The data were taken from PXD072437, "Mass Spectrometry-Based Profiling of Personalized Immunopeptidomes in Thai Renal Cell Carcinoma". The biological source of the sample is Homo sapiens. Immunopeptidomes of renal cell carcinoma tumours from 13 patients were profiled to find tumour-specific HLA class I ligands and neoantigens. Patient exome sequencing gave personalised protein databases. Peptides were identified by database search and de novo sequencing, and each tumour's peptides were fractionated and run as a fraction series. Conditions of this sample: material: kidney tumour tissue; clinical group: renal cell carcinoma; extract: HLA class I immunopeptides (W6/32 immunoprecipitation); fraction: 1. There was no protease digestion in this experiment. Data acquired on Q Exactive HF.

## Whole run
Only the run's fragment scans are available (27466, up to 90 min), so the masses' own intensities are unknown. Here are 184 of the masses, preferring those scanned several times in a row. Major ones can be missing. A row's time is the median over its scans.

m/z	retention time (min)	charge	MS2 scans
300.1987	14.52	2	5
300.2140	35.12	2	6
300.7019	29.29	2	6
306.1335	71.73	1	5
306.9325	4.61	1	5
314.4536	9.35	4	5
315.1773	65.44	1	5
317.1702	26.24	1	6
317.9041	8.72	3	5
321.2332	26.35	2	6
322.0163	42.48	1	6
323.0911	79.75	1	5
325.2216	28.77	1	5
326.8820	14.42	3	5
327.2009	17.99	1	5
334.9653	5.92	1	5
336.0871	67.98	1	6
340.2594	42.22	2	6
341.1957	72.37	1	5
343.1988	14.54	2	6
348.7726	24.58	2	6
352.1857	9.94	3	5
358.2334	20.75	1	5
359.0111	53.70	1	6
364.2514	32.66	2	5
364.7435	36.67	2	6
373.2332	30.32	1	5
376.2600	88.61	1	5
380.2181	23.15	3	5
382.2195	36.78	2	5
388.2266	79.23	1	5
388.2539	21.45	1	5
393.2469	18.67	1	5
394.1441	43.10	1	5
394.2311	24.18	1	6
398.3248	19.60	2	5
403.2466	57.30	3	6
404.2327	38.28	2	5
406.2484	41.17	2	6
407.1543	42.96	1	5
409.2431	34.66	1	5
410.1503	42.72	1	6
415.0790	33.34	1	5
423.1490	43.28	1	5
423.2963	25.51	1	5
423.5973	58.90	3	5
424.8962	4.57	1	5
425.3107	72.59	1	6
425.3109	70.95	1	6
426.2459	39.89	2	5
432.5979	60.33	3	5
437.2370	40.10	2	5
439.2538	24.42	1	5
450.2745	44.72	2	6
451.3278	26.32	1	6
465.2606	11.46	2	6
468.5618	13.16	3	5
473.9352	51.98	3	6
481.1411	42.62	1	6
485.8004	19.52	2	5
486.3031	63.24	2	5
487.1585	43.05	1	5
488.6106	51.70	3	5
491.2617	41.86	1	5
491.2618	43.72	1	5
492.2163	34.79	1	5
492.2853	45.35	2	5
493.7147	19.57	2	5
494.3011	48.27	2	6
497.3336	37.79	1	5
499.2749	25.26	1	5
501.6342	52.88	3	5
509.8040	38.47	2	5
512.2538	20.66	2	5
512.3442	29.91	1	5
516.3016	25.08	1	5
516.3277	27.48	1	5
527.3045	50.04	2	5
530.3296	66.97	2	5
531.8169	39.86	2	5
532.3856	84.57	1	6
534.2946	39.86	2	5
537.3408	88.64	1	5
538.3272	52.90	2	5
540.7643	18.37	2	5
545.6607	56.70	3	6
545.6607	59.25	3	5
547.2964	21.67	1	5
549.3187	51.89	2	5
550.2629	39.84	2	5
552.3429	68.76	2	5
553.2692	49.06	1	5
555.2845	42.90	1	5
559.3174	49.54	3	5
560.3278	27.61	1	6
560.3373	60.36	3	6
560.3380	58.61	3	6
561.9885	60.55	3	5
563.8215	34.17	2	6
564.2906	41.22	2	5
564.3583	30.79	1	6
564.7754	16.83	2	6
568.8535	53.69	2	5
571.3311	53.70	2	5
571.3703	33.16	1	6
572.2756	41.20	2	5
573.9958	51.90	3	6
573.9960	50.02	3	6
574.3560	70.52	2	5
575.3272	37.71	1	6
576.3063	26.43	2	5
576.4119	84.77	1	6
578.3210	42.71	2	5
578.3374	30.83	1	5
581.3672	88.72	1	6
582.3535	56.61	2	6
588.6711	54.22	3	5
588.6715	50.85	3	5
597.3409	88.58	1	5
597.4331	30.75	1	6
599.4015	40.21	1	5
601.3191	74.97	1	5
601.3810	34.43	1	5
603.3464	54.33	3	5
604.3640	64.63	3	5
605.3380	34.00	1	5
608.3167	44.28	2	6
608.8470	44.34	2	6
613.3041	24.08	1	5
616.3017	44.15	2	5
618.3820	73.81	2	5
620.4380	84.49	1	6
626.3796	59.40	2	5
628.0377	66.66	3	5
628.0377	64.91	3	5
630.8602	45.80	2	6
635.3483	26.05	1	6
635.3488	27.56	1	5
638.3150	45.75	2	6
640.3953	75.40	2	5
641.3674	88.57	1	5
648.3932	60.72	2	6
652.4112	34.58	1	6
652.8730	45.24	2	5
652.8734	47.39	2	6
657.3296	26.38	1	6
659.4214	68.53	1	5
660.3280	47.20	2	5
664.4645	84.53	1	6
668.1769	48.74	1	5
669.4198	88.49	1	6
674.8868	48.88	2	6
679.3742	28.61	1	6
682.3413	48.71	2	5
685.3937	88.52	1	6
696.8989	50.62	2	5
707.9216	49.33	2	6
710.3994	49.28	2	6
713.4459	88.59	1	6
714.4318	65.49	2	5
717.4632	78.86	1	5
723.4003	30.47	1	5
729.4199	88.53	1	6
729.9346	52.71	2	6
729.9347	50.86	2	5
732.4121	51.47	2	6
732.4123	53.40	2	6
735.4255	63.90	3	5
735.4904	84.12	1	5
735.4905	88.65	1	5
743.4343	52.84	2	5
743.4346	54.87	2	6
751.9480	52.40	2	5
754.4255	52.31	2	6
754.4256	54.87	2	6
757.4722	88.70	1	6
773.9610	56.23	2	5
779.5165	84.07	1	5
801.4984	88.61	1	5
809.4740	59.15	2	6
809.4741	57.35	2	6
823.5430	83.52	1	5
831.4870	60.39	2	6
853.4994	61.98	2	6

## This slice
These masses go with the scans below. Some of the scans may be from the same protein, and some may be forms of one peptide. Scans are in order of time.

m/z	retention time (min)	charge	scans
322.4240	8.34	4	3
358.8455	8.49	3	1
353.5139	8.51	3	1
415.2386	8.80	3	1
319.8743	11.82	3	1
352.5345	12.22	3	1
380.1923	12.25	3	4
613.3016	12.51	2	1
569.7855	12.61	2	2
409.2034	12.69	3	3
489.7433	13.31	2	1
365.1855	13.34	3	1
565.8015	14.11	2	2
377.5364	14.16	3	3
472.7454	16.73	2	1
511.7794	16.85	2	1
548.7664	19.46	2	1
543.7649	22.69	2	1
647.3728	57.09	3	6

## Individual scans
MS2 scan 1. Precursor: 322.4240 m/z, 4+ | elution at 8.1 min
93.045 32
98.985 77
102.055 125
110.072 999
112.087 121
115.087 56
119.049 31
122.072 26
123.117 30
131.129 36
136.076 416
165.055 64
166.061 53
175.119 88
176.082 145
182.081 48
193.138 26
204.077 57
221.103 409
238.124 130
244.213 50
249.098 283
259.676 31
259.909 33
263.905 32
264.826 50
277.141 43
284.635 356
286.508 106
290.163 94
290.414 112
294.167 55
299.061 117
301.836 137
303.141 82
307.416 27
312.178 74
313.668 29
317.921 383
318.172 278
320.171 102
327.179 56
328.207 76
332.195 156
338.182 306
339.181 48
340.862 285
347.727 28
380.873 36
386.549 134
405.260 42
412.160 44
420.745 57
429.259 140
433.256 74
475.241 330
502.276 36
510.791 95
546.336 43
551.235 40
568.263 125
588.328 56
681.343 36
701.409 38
Peptide: EHYRLLHRY 99%
Source protein: Lysine-specific demethylase 5B (KDM5B, Q9UGL1)
Assignments: y1+ 182.081, y2+ 338.182, y3+ 475.241, y3++ 238.124, y4+ 588.328, y5+ 701.409, y6++ 429.259, y6+++ 286.508, y7++ 510.791, y7+++ 340.862, y8+++ 386.549, y8++++ 290.163, y2-H2O+ 320.171, y6-NH3++ 420.745, y7-NH3++ 502.276, b2-H2O+ 249.098, b3-H2O+ 412.160, b4-H2O+ 568.263, b4-H2O++ 284.635, b5-H2O+ 681.343, a1+ 102.055, p-H2O++++ 317.921, int(HR) 294.167, int(YRL) 433.256, int(YRLL) 546.336, immonium H 110.072, immonium R-NH3 112.087, immonium Y 136.076, y8++++ 13C 290.414, p-H2O++++ 13C 318.172

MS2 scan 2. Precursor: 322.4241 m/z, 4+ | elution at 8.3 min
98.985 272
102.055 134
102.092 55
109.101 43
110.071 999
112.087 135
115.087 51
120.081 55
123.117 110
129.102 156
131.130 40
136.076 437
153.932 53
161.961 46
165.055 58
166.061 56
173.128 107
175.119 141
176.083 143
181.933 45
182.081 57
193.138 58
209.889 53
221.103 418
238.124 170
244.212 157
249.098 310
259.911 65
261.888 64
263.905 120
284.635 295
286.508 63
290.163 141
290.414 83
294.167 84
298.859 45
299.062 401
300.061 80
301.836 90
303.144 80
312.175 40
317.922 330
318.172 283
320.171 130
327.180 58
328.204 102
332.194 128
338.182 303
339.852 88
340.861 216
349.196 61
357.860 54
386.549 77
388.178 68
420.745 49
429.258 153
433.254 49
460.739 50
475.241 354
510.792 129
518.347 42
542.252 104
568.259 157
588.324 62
The same precursor as scan 1 and at about the same time. The peaks in common include that scan's y3++, y4+, y6++, y6+++, y7++, y7+++, y8+++ and y8++++.
Peptide: EHYRLLHRY 99%
Source protein: Lysine-specific demethylase 5B (KDM5B, Q9UGL1)
Assignments: y1+ 182.081, y2+ 338.182, y3+ 475.241, y3++ 238.124, y4+ 588.324, y6++ 429.258, y6+++ 286.508, y7++ 510.792, y7+++ 340.861, y8+++ 386.549, y8++++ 290.163, y2-H2O+ 320.171, y6-NH3++ 420.745, b2-H2O+ 249.098, b4-H2O+ 568.259, b4-H2O++ 284.635, a1+ 102.055, p-H2O++++ 317.922, int(HR) 294.167, int(YRL) 433.254, immonium H 110.071, immonium R-NH3 112.087, immonium Y 136.076, y8++++ 13C 290.414, p-H2O++++ 13C 318.172

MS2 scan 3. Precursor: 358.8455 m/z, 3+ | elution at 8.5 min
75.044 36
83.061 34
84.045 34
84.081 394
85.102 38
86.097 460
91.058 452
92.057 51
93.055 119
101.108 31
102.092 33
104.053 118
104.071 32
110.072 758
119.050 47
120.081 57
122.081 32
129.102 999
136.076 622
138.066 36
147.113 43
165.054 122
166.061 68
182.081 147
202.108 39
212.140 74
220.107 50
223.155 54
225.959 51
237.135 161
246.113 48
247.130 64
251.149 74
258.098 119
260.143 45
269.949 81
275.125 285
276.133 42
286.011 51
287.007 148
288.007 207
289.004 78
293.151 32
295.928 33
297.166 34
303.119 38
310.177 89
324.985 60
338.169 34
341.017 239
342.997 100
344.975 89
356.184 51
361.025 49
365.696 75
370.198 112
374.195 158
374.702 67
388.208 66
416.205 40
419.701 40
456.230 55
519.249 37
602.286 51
Peptide: VHHLM[+15.9949]MKY 50% / VHHLMM[+15.9949]KY 45%
Source protein: Carboxymethylenebutenolidase homolog (CMBL, Q96DG6)
Assignments (best match): y1+ 182.081, y2+ 310.177, y6++ 419.701, b2+ 237.135, b3+ 374.195, y2-NH3+ 293.151, b3-H2O+ 356.184, int(HHL) 388.208, immonium K-NH3 84.081, immonium L/I 86.097, immonium K 101.108, immonium M 104.053, immonium H 110.072, immonium Y 136.076

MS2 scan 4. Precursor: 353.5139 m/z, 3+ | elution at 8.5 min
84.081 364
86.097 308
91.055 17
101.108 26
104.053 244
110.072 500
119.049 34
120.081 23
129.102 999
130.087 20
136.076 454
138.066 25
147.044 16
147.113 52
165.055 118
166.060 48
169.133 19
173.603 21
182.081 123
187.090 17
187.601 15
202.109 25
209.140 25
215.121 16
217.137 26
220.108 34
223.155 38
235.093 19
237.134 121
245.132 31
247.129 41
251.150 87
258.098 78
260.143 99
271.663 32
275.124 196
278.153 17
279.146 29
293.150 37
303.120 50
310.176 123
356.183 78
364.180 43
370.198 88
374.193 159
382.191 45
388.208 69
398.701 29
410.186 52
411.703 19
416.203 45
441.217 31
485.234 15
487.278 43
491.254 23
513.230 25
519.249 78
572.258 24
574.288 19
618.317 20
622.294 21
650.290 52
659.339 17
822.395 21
Peptide: VHHLMMKY 99%
Source protein: Carboxymethylenebutenolidase homolog (CMBL, Q96DG6)
Assignments: y1+ 182.081, y2+ 310.176, y3+ 441.217, y4+ 572.258, y6+ 822.395, y6++ 411.703, b2+ 237.134, b3+ 374.193, b3++ 187.601, b4+ 487.278, b5+ 618.317, y2-NH3+ 293.150, b3-H2O+ 356.183, a2+ 209.140, int(LM-CO) 217.137, int(HL-CO) 223.155, int(LM) 245.132, int(HH-CO) 247.129, int(HL) 251.150, int(MK) 260.143, int(HH) 275.124, int(HLM) 382.191, int(HHL) 388.208, int(HLMM) 513.230, int(HHLM) 519.249, immonium K-NH3 84.081, immonium L/I 86.097, immonium K 101.108, immonium M 104.053, immonium H 110.072, immonium Y 136.076

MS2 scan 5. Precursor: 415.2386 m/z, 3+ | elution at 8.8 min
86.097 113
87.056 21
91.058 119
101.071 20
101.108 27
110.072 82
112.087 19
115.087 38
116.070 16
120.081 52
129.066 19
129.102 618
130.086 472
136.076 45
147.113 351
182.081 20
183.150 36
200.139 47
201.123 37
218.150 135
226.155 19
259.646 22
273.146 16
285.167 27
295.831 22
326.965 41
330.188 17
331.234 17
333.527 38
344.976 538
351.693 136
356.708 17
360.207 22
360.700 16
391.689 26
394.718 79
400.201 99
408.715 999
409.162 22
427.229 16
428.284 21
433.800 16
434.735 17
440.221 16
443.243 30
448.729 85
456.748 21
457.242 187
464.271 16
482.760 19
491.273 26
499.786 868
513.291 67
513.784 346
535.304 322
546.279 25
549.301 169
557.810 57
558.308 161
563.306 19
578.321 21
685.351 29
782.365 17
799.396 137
Peptide: AGRNFRNPLAK 99%
Source protein: Alpha-enolase (ENO1, P06733)
Assignments: y1+ 147.113, y2+ 218.150, y3+ 331.234, y4+ 428.284, b2+ 129.066, b3+ 285.167, b5+ 546.279, b6++ 351.693, b7++ 408.715, b8++ 457.242, b9++ 513.784, b10++ 549.301, y1-H2O+ 129.102, y1-NH3+ 130.086, y2-H2O+ 200.139, y2-NH3+ 201.123, y10-NH3++ 578.321, b6-NH3+ 685.351, b7-NH3+ 799.396, b7-NH3++ 400.201, b8-NH3++ 448.729, a2+ 101.071, immonium L/I 86.097, immonium N 87.056, immonium K 101.108, immonium R-NH3 112.087, immonium F 120.081

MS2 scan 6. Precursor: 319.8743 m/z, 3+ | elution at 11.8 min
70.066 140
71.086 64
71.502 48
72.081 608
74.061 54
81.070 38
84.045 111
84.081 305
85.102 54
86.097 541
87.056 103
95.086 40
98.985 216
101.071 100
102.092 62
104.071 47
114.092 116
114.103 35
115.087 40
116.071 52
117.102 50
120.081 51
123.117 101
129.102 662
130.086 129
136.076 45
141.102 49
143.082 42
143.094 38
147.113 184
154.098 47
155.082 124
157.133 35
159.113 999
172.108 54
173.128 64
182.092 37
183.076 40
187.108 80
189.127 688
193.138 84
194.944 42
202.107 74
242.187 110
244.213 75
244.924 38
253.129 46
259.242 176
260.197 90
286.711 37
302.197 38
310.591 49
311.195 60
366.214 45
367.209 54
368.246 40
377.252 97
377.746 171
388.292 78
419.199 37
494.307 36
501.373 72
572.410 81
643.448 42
Peptide: SVQAALKLK 99%
Source protein: Chromatin target of PRMT1 protein (CHTOP, Q9Y3Y2)
Assignments: y1+ 147.113, y1++ 74.061, y2+ 260.197, y3+ 388.292, y4+ 501.373, y5+ 572.410, y5++ 286.711, y6+ 643.448, b2+ 187.108, y1-H2O+ 129.102, y1-NH3+ 130.086, y2-H2O+ 242.187, y7-NH3++ 377.746, a2+ 159.113, immonium V 72.081, immonium Q-NH3 84.045, immonium K-NH3 84.081, immonium L/I 86.097, immonium Q 101.071

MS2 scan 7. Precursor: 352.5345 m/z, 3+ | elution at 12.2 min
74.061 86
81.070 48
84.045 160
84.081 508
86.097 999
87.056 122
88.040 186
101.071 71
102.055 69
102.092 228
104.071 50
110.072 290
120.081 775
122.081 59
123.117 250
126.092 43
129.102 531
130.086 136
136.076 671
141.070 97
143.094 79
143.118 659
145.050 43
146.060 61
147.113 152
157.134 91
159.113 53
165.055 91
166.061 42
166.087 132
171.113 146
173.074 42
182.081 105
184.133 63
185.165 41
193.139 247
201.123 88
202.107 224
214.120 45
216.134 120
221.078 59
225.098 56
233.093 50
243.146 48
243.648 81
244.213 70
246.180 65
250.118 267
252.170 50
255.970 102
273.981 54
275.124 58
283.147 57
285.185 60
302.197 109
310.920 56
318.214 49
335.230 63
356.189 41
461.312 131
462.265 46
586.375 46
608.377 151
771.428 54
Peptide: AVNYFSKVK 99%
Source protein: Clathrin heavy chain 1 (CLTC, Q00610)
Assignments: y1+ 147.113, y1++ 74.061, y2+ 246.180, y4+ 461.312, y5+ 608.377, y6+ 771.428, b2+ 171.113, y1-H2O+ 129.102, y1-NH3+ 130.086, a2+ 143.118, immonium K-NH3 84.081, immonium N 87.056, immonium F 120.081, immonium Y 136.076

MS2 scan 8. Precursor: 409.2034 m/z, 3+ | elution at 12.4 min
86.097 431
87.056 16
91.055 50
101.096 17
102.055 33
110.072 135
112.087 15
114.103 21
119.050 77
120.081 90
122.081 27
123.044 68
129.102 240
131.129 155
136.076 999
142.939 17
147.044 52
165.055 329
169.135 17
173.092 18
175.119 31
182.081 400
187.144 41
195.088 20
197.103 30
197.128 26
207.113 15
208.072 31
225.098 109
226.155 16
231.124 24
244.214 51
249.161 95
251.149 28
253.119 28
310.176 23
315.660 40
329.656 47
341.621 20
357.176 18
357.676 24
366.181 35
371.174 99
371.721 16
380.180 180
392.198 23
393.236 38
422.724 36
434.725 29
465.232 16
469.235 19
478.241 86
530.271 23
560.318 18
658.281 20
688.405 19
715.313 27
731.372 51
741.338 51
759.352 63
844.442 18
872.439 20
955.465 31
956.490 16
Peptide: SHNRYTITAY 99%
Source protein: Coagulation factor XIII A chain (F13A1, P00488)
Assignments: y1+ 182.081, y2+ 253.119, b2+ 225.098, b5++ 329.656, b6+ 759.352, b6++ 380.180, b7+ 872.439, b6-H2O+ 741.338, b6-H2O++ 371.174, b8-H2O+ 955.465, b8-H2O++ 478.241, a2+ 197.103, a7+ 844.442, int(TA) 173.092, immonium L/I 86.097, immonium N 87.056, immonium H 110.072, immonium R-NH3 112.087, immonium Y 136.076

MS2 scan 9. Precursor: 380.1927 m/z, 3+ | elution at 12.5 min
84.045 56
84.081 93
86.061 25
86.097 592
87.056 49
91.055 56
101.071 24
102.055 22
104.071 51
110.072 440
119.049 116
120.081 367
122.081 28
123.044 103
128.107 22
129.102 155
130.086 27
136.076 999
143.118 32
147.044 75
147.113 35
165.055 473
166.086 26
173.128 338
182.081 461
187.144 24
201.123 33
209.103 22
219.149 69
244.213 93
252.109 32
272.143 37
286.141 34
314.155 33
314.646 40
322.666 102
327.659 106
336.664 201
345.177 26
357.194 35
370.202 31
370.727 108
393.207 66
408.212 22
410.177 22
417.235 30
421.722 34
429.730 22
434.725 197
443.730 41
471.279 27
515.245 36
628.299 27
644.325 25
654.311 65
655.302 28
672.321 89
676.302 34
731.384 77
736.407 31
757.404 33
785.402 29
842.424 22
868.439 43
Against scan 8, the neutral mass is about 87.03 Da lighter. Shared peaks include scan 8's y1+. Moved by the same mass, divided by the ion's charge: scan 8's b5++ to 286.141 (b4++ here), b6+ to 672.321 (b5+ here), b6++ to 336.664 (b5++ here), b7+ to 785.402 (b6+ here).
Peptide: HNRYTITAY 99%
Source protein: Coagulation factor XIII A chain (F13A1, P00488)
Assignments: y1+ 182.081, b2+ 252.109, b3+ 408.212, b4++ 286.141, b5+ 672.321, b5++ 336.664, b6+ 785.402, b6++ 393.207, b7++ 443.730, b5-H2O+ 654.311, b5-NH3+ 655.302, b5-H2O++ 327.659, b7-H2O+ 868.439, b7-H2O++ 434.725, a5+ 644.325, immonium L/I 86.097, immonium N 87.056, immonium H 110.072, immonium Y 136.076

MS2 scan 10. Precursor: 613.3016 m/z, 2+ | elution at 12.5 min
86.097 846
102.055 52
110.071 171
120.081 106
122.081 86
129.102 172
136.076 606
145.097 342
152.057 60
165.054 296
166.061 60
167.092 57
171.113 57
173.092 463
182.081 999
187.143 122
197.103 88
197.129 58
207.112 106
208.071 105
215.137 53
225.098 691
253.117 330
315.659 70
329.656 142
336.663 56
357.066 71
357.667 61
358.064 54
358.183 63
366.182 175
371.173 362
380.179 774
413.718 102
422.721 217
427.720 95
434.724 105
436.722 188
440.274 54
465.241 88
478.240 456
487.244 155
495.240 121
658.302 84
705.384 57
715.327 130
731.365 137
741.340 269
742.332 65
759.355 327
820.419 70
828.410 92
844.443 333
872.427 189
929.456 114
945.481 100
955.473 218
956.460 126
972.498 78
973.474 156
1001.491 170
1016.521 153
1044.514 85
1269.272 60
The same neutral mass as scan 8, in a different charge state and at about the same time. Recurring here: scan 8's b2+, b5++, b6+, b6++, b7+, y1+ and y2+.
Peptide: SHNRYTITAY 99%
Source protein: Coagulation factor XIII A chain (F13A1, P00488)
Assignments: y1+ 182.081, y2+ 253.117, y6+ 731.365, y8+ 1001.491, b2+ 225.098, b4+ 495.240, b5+ 658.302, b5++ 329.656, b6+ 759.355, b6++ 380.179, b7+ 872.427, b7++ 436.722, b8+ 973.474, b8++ 487.244, b9+ 1044.514, b6-H2O+ 741.340, b6-NH3+ 742.332, b6-H2O++ 371.173, b7-H2O++ 427.720, b8-H2O+ 955.473, b8-NH3+ 956.460, b8-H2O++ 478.240, a2+ 197.103, a7+ 844.443, a8+ 945.481, a9+ 1016.521, int(TA-CO) 145.097, int(TA) 173.092, int(TI-CO) 187.143, int(TI-H2O) 197.129, int(TI) 215.137, immonium L/I 86.097, immonium H 110.071, immonium Y 136.076

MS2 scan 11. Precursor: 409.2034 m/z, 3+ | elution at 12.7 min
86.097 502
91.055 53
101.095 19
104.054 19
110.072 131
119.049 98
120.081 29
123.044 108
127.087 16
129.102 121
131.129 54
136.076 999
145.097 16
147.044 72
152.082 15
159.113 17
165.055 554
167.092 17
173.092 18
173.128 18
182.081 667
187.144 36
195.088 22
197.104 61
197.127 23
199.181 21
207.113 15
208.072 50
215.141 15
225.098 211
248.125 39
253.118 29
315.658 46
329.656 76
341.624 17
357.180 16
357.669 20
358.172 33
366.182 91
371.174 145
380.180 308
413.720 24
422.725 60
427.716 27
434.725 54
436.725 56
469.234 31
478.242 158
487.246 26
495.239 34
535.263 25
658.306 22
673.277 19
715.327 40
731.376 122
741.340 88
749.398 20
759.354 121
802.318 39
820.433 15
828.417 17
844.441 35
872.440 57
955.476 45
Same precursor as scan 8 and at about the same time. Recurring here: that scan's b2+, b5++, b6+, b6++, b7+, y1+ and y2+.
Peptide: SHNRYTITAY 99%
Source protein: Coagulation factor XIII A chain (F13A1, P00488)
Assignments: y1+ 182.081, y2+ 253.118, b2+ 225.098, b4+ 495.239, b4++ 248.125, b5+ 658.306, b5++ 329.656, b6+ 759.354, b6++ 380.180, b7+ 872.440, b7++ 436.725, b8++ 487.246, b6-H2O+ 741.340, b6-H2O++ 371.174, b7-H2O++ 427.716, b8-H2O+ 955.476, b8-H2O++ 478.242, a2+ 197.104, a7+ 844.441, int(TA-CO) 145.097, int(TA) 173.092, int(TI-CO) 187.144, int(TI-H2O) 197.127, int(TI) 215.141, int(NRYT) 535.263, immonium L/I 86.097, immonium H 110.072, immonium Y 136.076

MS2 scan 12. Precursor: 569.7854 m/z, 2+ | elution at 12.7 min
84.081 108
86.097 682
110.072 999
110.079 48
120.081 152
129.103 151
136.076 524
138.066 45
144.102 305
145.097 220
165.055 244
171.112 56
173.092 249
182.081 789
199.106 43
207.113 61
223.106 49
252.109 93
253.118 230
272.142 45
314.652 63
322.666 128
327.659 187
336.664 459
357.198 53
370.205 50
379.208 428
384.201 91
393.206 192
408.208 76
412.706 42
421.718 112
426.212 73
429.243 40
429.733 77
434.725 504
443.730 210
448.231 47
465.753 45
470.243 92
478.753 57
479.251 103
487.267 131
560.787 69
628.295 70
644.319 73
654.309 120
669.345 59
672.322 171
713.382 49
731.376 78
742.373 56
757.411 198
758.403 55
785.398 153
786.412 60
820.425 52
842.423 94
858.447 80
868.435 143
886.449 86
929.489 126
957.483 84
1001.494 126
Same neutral mass as scan 9, in a different charge state and at about the same time. Recurring here: that scan's b2+, b3+, b5+, b5++, b6+, b6++, b7++ and y1+.
Peptide: HNRYTITAY 99%
Source protein: Coagulation factor XIII A chain (F13A1, P00488)
Assignments: y1+ 182.081, y2+ 253.118, y8+ 1001.494, b2+ 252.109, b3+ 408.208, b5+ 672.322, b5++ 336.664, b6+ 785.398, b6++ 393.206, b7+ 886.449, b7++ 443.730, b8+ 957.483, b8++ 479.251, b5-H2O+ 654.309, b5-H2O++ 327.659, b6-H2O++ 384.201, b7-H2O+ 868.435, b7-H2O++ 434.725, b8-H2O++ 470.243, a6+ 757.411, a8+ 929.489, p-H2O++ 560.787, int(TA-CO) 145.097, int(TA) 173.092, immonium L/I 86.097, immonium H 110.072, immonium Y 136.076

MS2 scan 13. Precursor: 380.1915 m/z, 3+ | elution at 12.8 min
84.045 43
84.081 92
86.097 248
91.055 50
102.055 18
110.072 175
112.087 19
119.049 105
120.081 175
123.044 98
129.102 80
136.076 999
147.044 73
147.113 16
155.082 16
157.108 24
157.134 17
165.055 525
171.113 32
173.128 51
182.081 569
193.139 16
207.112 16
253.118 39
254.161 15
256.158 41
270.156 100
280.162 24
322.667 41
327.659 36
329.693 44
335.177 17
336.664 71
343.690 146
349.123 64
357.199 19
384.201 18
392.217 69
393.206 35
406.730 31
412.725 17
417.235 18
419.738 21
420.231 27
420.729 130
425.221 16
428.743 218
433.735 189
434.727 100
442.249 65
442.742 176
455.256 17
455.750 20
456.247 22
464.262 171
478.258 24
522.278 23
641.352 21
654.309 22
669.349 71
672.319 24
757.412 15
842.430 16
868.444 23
Same neutral mass as scan 12, at another charge and at about the same time. Recurring here: that scan's b5+, b5++, b6++, y1+ and y2+.
Peptide: HNRYTITAY 95%
Source protein: Coagulation factor XIII A chain (F13A1, P00488)
Assignments: y1+ 182.081, y2+ 253.118, b5+ 672.319, b5++ 336.664, b6++ 393.206, b5-H2O+ 654.309, b5-H2O++ 327.659, b6-H2O++ 384.201, b7-H2O+ 868.444, b7-H2O++ 434.727, immonium L/I 86.097, immonium H 110.072, immonium R-NH3 112.087, immonium Y 136.076

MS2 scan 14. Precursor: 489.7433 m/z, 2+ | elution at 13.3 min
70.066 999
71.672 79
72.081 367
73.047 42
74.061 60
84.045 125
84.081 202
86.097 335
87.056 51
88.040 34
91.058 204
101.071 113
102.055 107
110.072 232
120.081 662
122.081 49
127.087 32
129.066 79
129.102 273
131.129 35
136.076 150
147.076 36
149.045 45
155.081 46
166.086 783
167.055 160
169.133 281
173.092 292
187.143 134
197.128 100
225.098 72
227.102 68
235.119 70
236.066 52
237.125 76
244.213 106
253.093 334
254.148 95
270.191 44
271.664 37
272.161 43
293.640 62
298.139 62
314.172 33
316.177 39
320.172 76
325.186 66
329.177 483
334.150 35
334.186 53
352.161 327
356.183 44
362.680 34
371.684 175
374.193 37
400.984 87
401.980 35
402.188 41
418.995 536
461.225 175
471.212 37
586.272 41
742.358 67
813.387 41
Peptide: DHVHPVGAF 98%
Source protein: CYFIP-related Rac1 interactor A (CYRIA, Q9H0Q0) (or a close relative)
Assignments: y1+ 166.086, y2+ 237.125, b2+ 253.093, b3+ 352.161, b5+ 586.272, b5++ 293.640, b7+ 742.358, b7++ 371.684, b3-H2O+ 334.150, b4-H2O+ 471.212, b7-H2O++ 362.680, a1+ 88.040, a2+ 225.098, int(GA-CO) 101.071, int(GA) 129.066, int(PV-CO) 169.133, int(PV) 197.128, int(HP) 235.119, int(PVG) 254.148, int(PVGA) 325.186, int(VHP) 334.186, int(HVH) 374.193, immonium P 70.066, immonium V 72.081, immonium H 110.072, immonium F 120.081

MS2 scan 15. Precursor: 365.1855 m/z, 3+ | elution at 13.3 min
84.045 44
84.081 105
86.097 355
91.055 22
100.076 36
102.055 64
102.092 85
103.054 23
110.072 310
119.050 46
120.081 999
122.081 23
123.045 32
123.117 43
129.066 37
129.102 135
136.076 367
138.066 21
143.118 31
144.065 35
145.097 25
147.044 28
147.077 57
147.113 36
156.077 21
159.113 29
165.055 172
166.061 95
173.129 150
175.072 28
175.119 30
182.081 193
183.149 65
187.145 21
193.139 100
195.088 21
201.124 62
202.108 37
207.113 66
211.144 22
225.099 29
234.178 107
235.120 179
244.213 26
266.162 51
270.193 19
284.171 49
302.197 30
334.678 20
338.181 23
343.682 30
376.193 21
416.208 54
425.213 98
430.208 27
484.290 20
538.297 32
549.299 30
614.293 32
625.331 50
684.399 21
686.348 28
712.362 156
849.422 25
Peptide: FPHSSSLRY 99%
Source protein: Zinc finger protein 440 (ZNF440, Q8IYI8)
Assignments: y1+ 182.081, y2+ 338.181, y4+ 538.297, y5+ 625.331, y6+ 712.362, y7+ 849.422, y7++ 425.213, y7-H2O++ 416.208, int(SS-CO) 147.077, int(SL-CO) 173.129, int(SS) 175.072, int(SL) 201.124, int(HS) 225.099, int(PH) 235.120, int(LR) 270.193, immonium L/I 86.097, immonium H 110.072, immonium F 120.081, immonium Y 136.076

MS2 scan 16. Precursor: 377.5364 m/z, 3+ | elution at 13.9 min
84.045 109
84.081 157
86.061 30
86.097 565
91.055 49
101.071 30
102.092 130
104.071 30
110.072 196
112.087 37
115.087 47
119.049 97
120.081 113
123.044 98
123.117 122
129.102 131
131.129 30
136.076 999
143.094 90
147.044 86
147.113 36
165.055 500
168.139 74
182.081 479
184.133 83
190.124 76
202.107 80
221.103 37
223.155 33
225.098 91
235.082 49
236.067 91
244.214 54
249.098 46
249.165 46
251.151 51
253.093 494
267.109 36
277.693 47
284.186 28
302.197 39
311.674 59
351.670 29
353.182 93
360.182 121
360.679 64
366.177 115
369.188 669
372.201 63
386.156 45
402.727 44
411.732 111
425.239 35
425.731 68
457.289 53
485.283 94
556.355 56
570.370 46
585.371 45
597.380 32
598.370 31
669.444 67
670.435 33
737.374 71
Peptide: DHIQSRIVY 98%
Source protein: 6-phosphofructo-2-kinase/fructose-2,6-bisphosphatase 3 (PFKFB3, Q16875) (or a close relative)
Assignments: y1+ 182.081, b2+ 253.093, b3+ 366.177, b6+ 737.374, b6++ 369.188, b7++ 425.731, b2-H2O+ 235.082, b6-H2O++ 360.182, b6-NH3++ 360.679, a2+ 225.098, int(HI-CO) 223.155, int(HI) 251.151, int(QSR) 372.201, int(IQSR) 485.283, immonium Q-NH3 84.045, immonium L/I 86.097, immonium Q 101.071, immonium H 110.072, immonium R-NH3 112.087, immonium Y 136.076

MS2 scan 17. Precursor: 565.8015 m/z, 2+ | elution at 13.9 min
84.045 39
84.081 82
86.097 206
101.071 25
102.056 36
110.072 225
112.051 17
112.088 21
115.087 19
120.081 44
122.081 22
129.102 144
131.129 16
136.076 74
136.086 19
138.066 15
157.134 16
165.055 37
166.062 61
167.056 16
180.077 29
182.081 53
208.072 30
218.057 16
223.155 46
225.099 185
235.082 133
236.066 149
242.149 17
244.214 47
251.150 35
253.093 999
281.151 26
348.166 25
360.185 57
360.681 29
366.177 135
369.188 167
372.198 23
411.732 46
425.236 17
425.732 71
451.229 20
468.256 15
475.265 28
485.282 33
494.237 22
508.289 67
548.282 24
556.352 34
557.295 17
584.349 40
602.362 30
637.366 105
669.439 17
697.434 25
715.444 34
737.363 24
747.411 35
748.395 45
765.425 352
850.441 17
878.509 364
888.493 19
The same neutral mass as scan 16, in a different charge state and at about the same time. Recurring here: that scan's b2+, b3+, b6+, b6++, b7++ and y1+.
Peptide: DHIQSRIVY 99%
Source protein: 6-phosphofructo-2-kinase/fructose-2,6-bisphosphatase 3 (PFKFB3, Q16875) (or a close relative)
Assignments: y1+ 182.081, y2+ 281.151, y5+ 637.366, y6+ 765.425, y7+ 878.509, y8++ 508.289, b2+ 253.093, b3+ 366.177, b4+ 494.237, b6+ 737.363, b6++ 369.188, b7++ 425.732, b8++ 475.265, y6-H2O+ 747.411, y6-NH3+ 748.395, b2-H2O+ 235.082, b3-H2O+ 348.166, b6-H2O++ 360.185, a2+ 225.099, int(HI-CO) 223.155, int(IQ) 242.149, int(HI) 251.150, int(QSR) 372.198, int(IQSR) 485.282, immonium Q-NH3 84.045, immonium L/I 86.097, immonium Q 101.071, immonium H 110.072, immonium R-NH3 112.088, immonium Y 136.076

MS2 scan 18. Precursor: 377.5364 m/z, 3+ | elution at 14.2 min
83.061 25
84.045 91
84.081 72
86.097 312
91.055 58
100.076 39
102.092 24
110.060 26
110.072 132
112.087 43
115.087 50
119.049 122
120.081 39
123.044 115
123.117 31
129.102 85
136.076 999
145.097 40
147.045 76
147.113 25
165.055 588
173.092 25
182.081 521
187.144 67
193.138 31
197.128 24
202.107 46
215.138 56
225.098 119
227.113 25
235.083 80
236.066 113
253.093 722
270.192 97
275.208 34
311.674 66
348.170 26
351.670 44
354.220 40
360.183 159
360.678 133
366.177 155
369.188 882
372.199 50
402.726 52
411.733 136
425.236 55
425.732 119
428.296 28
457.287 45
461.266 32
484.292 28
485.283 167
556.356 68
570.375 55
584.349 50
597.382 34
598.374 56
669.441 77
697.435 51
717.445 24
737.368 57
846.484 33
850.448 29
The same precursor as scan 16 and at about the same time. The peaks in common include that scan's b2+, b3+, b6+, b6++, b7++ and y1+.
Peptide: DHIQSRIVY 99%
Source protein: 6-phosphofructo-2-kinase/fructose-2,6-bisphosphatase 3 (PFKFB3, Q16875) (or a close relative)
Assignments: y1+ 182.081, b2+ 253.093, b3+ 366.177, b6+ 737.368, b6++ 369.188, b7+ 850.448, b7++ 425.732, b2-H2O+ 235.083, b3-H2O+ 348.170, b6-H2O++ 360.183, b6-NH3++ 360.678, a2+ 225.098, int(RI) 270.192, int(QSR) 372.199, int(IQSR) 485.283, immonium Q-NH3 84.045, immonium L/I 86.097, immonium H 110.072, immonium R-NH3 112.087, immonium Y 136.076

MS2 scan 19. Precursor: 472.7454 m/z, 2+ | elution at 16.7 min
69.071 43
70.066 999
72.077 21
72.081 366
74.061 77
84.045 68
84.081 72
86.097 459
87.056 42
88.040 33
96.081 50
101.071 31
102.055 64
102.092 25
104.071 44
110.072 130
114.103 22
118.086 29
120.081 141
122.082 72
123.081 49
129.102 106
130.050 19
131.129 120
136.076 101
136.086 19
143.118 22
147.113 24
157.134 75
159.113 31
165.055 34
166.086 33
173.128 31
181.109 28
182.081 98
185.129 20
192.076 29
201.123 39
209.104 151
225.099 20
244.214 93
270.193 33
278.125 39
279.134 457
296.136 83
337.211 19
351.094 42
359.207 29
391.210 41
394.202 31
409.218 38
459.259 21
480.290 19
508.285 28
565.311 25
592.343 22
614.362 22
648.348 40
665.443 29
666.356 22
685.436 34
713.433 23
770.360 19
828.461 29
Peptide: AHSLVGTPY 99%
Source protein: Serine/threonine-protein kinase Nek6 (NEK6, Q9HC98) (or a close relative)
Assignments: y1+ 182.081, y2+ 279.134, b2+ 209.104, b3+ 296.136, b4+ 409.218, b5+ 508.285, b6+ 565.311, b7+ 666.356, b3-H2O+ 278.125, b4-H2O+ 391.210, b7-H2O+ 648.348, a2+ 181.109, a5+ 480.290, int(SL-CO) 173.128, int(SL) 201.123, int(HS) 225.099, immonium P 70.066, immonium V 72.081, immonium T 74.061, immonium L/I 86.097, immonium H 110.072, immonium Y 136.076

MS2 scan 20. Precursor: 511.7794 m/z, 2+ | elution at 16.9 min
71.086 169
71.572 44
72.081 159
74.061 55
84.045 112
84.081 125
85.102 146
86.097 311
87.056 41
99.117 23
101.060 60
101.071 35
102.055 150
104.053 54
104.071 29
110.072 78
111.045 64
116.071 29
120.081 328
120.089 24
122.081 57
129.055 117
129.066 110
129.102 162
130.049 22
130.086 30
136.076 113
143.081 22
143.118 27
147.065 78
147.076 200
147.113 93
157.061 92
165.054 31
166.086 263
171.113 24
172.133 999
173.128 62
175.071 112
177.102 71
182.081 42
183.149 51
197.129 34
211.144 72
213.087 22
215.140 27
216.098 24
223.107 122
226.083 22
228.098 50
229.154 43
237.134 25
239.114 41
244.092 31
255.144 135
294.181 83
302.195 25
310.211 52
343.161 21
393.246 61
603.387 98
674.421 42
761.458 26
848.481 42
Peptide: SSSSAPIVFK 99%
Source protein: Suppressor of cytokine signaling 6 (SOCS6, O14544)
Assignments: y1+ 147.113, y2+ 294.181, y3+ 393.246, y5+ 603.387, y5++ 302.195, y6+ 674.421, y7+ 761.458, y8+ 848.481, b2+ 175.071, y1-H2O+ 129.102, y1-NH3+ 130.086, b2-H2O+ 157.061, b3-H2O+ 244.092, a2+ 147.076, int(PIV) 310.211, int(SSAP) 343.161, immonium V 72.081, immonium K-NH3 84.081, immonium L/I 86.097, immonium F 120.081

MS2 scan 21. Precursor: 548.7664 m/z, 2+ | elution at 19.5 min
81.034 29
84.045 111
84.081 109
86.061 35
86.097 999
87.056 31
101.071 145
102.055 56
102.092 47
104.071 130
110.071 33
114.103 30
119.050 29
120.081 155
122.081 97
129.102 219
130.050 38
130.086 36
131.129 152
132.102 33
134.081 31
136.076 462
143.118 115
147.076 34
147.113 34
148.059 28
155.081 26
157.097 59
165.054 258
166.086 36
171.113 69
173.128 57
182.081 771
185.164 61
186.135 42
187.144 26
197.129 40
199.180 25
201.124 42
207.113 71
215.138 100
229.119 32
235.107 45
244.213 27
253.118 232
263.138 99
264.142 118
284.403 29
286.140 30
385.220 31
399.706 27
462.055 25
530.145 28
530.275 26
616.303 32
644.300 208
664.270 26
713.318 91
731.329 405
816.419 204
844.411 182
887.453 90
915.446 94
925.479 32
Peptide: DLRGSDSIAY 95%
Source protein: Alpha-adducin (ADD1, P35611)
Assignments: y1+ 182.081, y2+ 253.118, b2+ 229.119, b3+ 385.220, b6+ 644.300, b7+ 731.329, b8+ 844.411, b9+ 915.446, y2-H2O+ 235.107, b7-H2O+ 713.318, a2+ 201.124, a6+ 616.303, a8+ 816.419, a9+ 887.453, immonium L/I 86.097, immonium Y 136.076

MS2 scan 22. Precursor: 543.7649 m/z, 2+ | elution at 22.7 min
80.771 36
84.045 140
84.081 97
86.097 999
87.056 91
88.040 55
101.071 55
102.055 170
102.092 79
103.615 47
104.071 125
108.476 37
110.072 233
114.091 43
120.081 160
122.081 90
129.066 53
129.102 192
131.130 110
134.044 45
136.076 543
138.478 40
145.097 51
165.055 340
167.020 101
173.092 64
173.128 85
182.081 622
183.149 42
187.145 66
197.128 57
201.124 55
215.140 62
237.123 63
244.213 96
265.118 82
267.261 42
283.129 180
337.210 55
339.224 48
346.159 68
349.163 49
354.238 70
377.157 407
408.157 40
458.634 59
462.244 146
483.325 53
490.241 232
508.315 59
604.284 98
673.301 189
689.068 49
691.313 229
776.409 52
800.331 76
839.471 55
Peptide: [-17.0265]-QQHINSLTY 99%
Source protein: Nuclear pore complex protein Nup98-Nup96 (NUP98, P52948)
Assignments: y1+ 182.081, y2+ 283.129, b3+ 377.157, b4+ 490.241, b5+ 604.284, b6+ 691.313, b6++ 346.159, y2-H2O+ 265.118, b6-H2O+ 673.301, a1+ 84.045, a3+ 349.163, a4+ 462.244, int(SL-CO) 173.128, int(LT-CO) 187.145, int(LT-H2O) 197.128, int(SL) 201.124, int(LT) 215.140, immonium L/I 86.097, immonium N 87.056, immonium Q 101.071, immonium H 110.072, immonium Y 136.076

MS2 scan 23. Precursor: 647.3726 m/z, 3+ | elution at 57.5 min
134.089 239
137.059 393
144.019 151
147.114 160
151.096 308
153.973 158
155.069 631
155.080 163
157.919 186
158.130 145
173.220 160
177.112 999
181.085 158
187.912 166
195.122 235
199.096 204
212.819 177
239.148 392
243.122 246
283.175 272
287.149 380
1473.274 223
Peptide: no reliable match

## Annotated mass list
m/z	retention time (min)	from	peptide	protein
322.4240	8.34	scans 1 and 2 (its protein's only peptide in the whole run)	EHYRLLHRY	KDM5B (rests on one peptide)
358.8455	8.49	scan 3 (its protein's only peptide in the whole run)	VHHLM[+15.9949]MKY (site uncertain)	CMBL (rests on one peptide)
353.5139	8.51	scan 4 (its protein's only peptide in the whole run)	VHHLMMKY	CMBL (rests on one peptide)
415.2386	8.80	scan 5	AGRNFRNPLAK	ENO1
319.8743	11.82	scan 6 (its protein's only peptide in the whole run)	SVQAALKLK	CHTOP (rests on one peptide)
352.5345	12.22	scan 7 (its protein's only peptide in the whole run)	AVNYFSKVK	CLTC (rests on one peptide)
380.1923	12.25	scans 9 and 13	HNRYTITAY	F13A1
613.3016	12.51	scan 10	SHNRYTITAY	F13A1
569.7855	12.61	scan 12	HNRYTITAY	F13A1
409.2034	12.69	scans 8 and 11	SHNRYTITAY	F13A1
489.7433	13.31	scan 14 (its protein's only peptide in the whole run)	DHVHPVGAF	CYRIA (or a close relative) (rests on one peptide)
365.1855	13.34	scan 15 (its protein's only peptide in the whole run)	FPHSSSLRY	ZNF440 (rests on one peptide)
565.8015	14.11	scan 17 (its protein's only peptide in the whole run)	DHIQSRIVY	PFKFB3 (or a close relative) (rests on one peptide)
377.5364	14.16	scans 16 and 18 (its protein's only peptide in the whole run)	DHIQSRIVY	PFKFB3 (or a close relative) (rests on one peptide)
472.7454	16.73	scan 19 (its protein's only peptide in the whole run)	AHSLVGTPY	NEK6 (or a close relative) (rests on one peptide)
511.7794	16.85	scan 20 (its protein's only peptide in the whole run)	SSSSAPIVFK	SOCS6 (rests on one peptide)
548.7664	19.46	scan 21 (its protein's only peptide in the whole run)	DLRGSDSIAY	ADD1 (rests on one peptide)
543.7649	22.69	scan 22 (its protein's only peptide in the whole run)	[-17.0265]-QQHINSLTY	NUP98 (rests on one peptide)
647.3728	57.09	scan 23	unassigned	-

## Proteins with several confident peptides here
- Scans 8, 9, 10, 11, 12 and 13: 2 peptides of Coagulation factor XIII A chain (F13A1, P00488). These scans cover residues 544-553 of its 732 residues.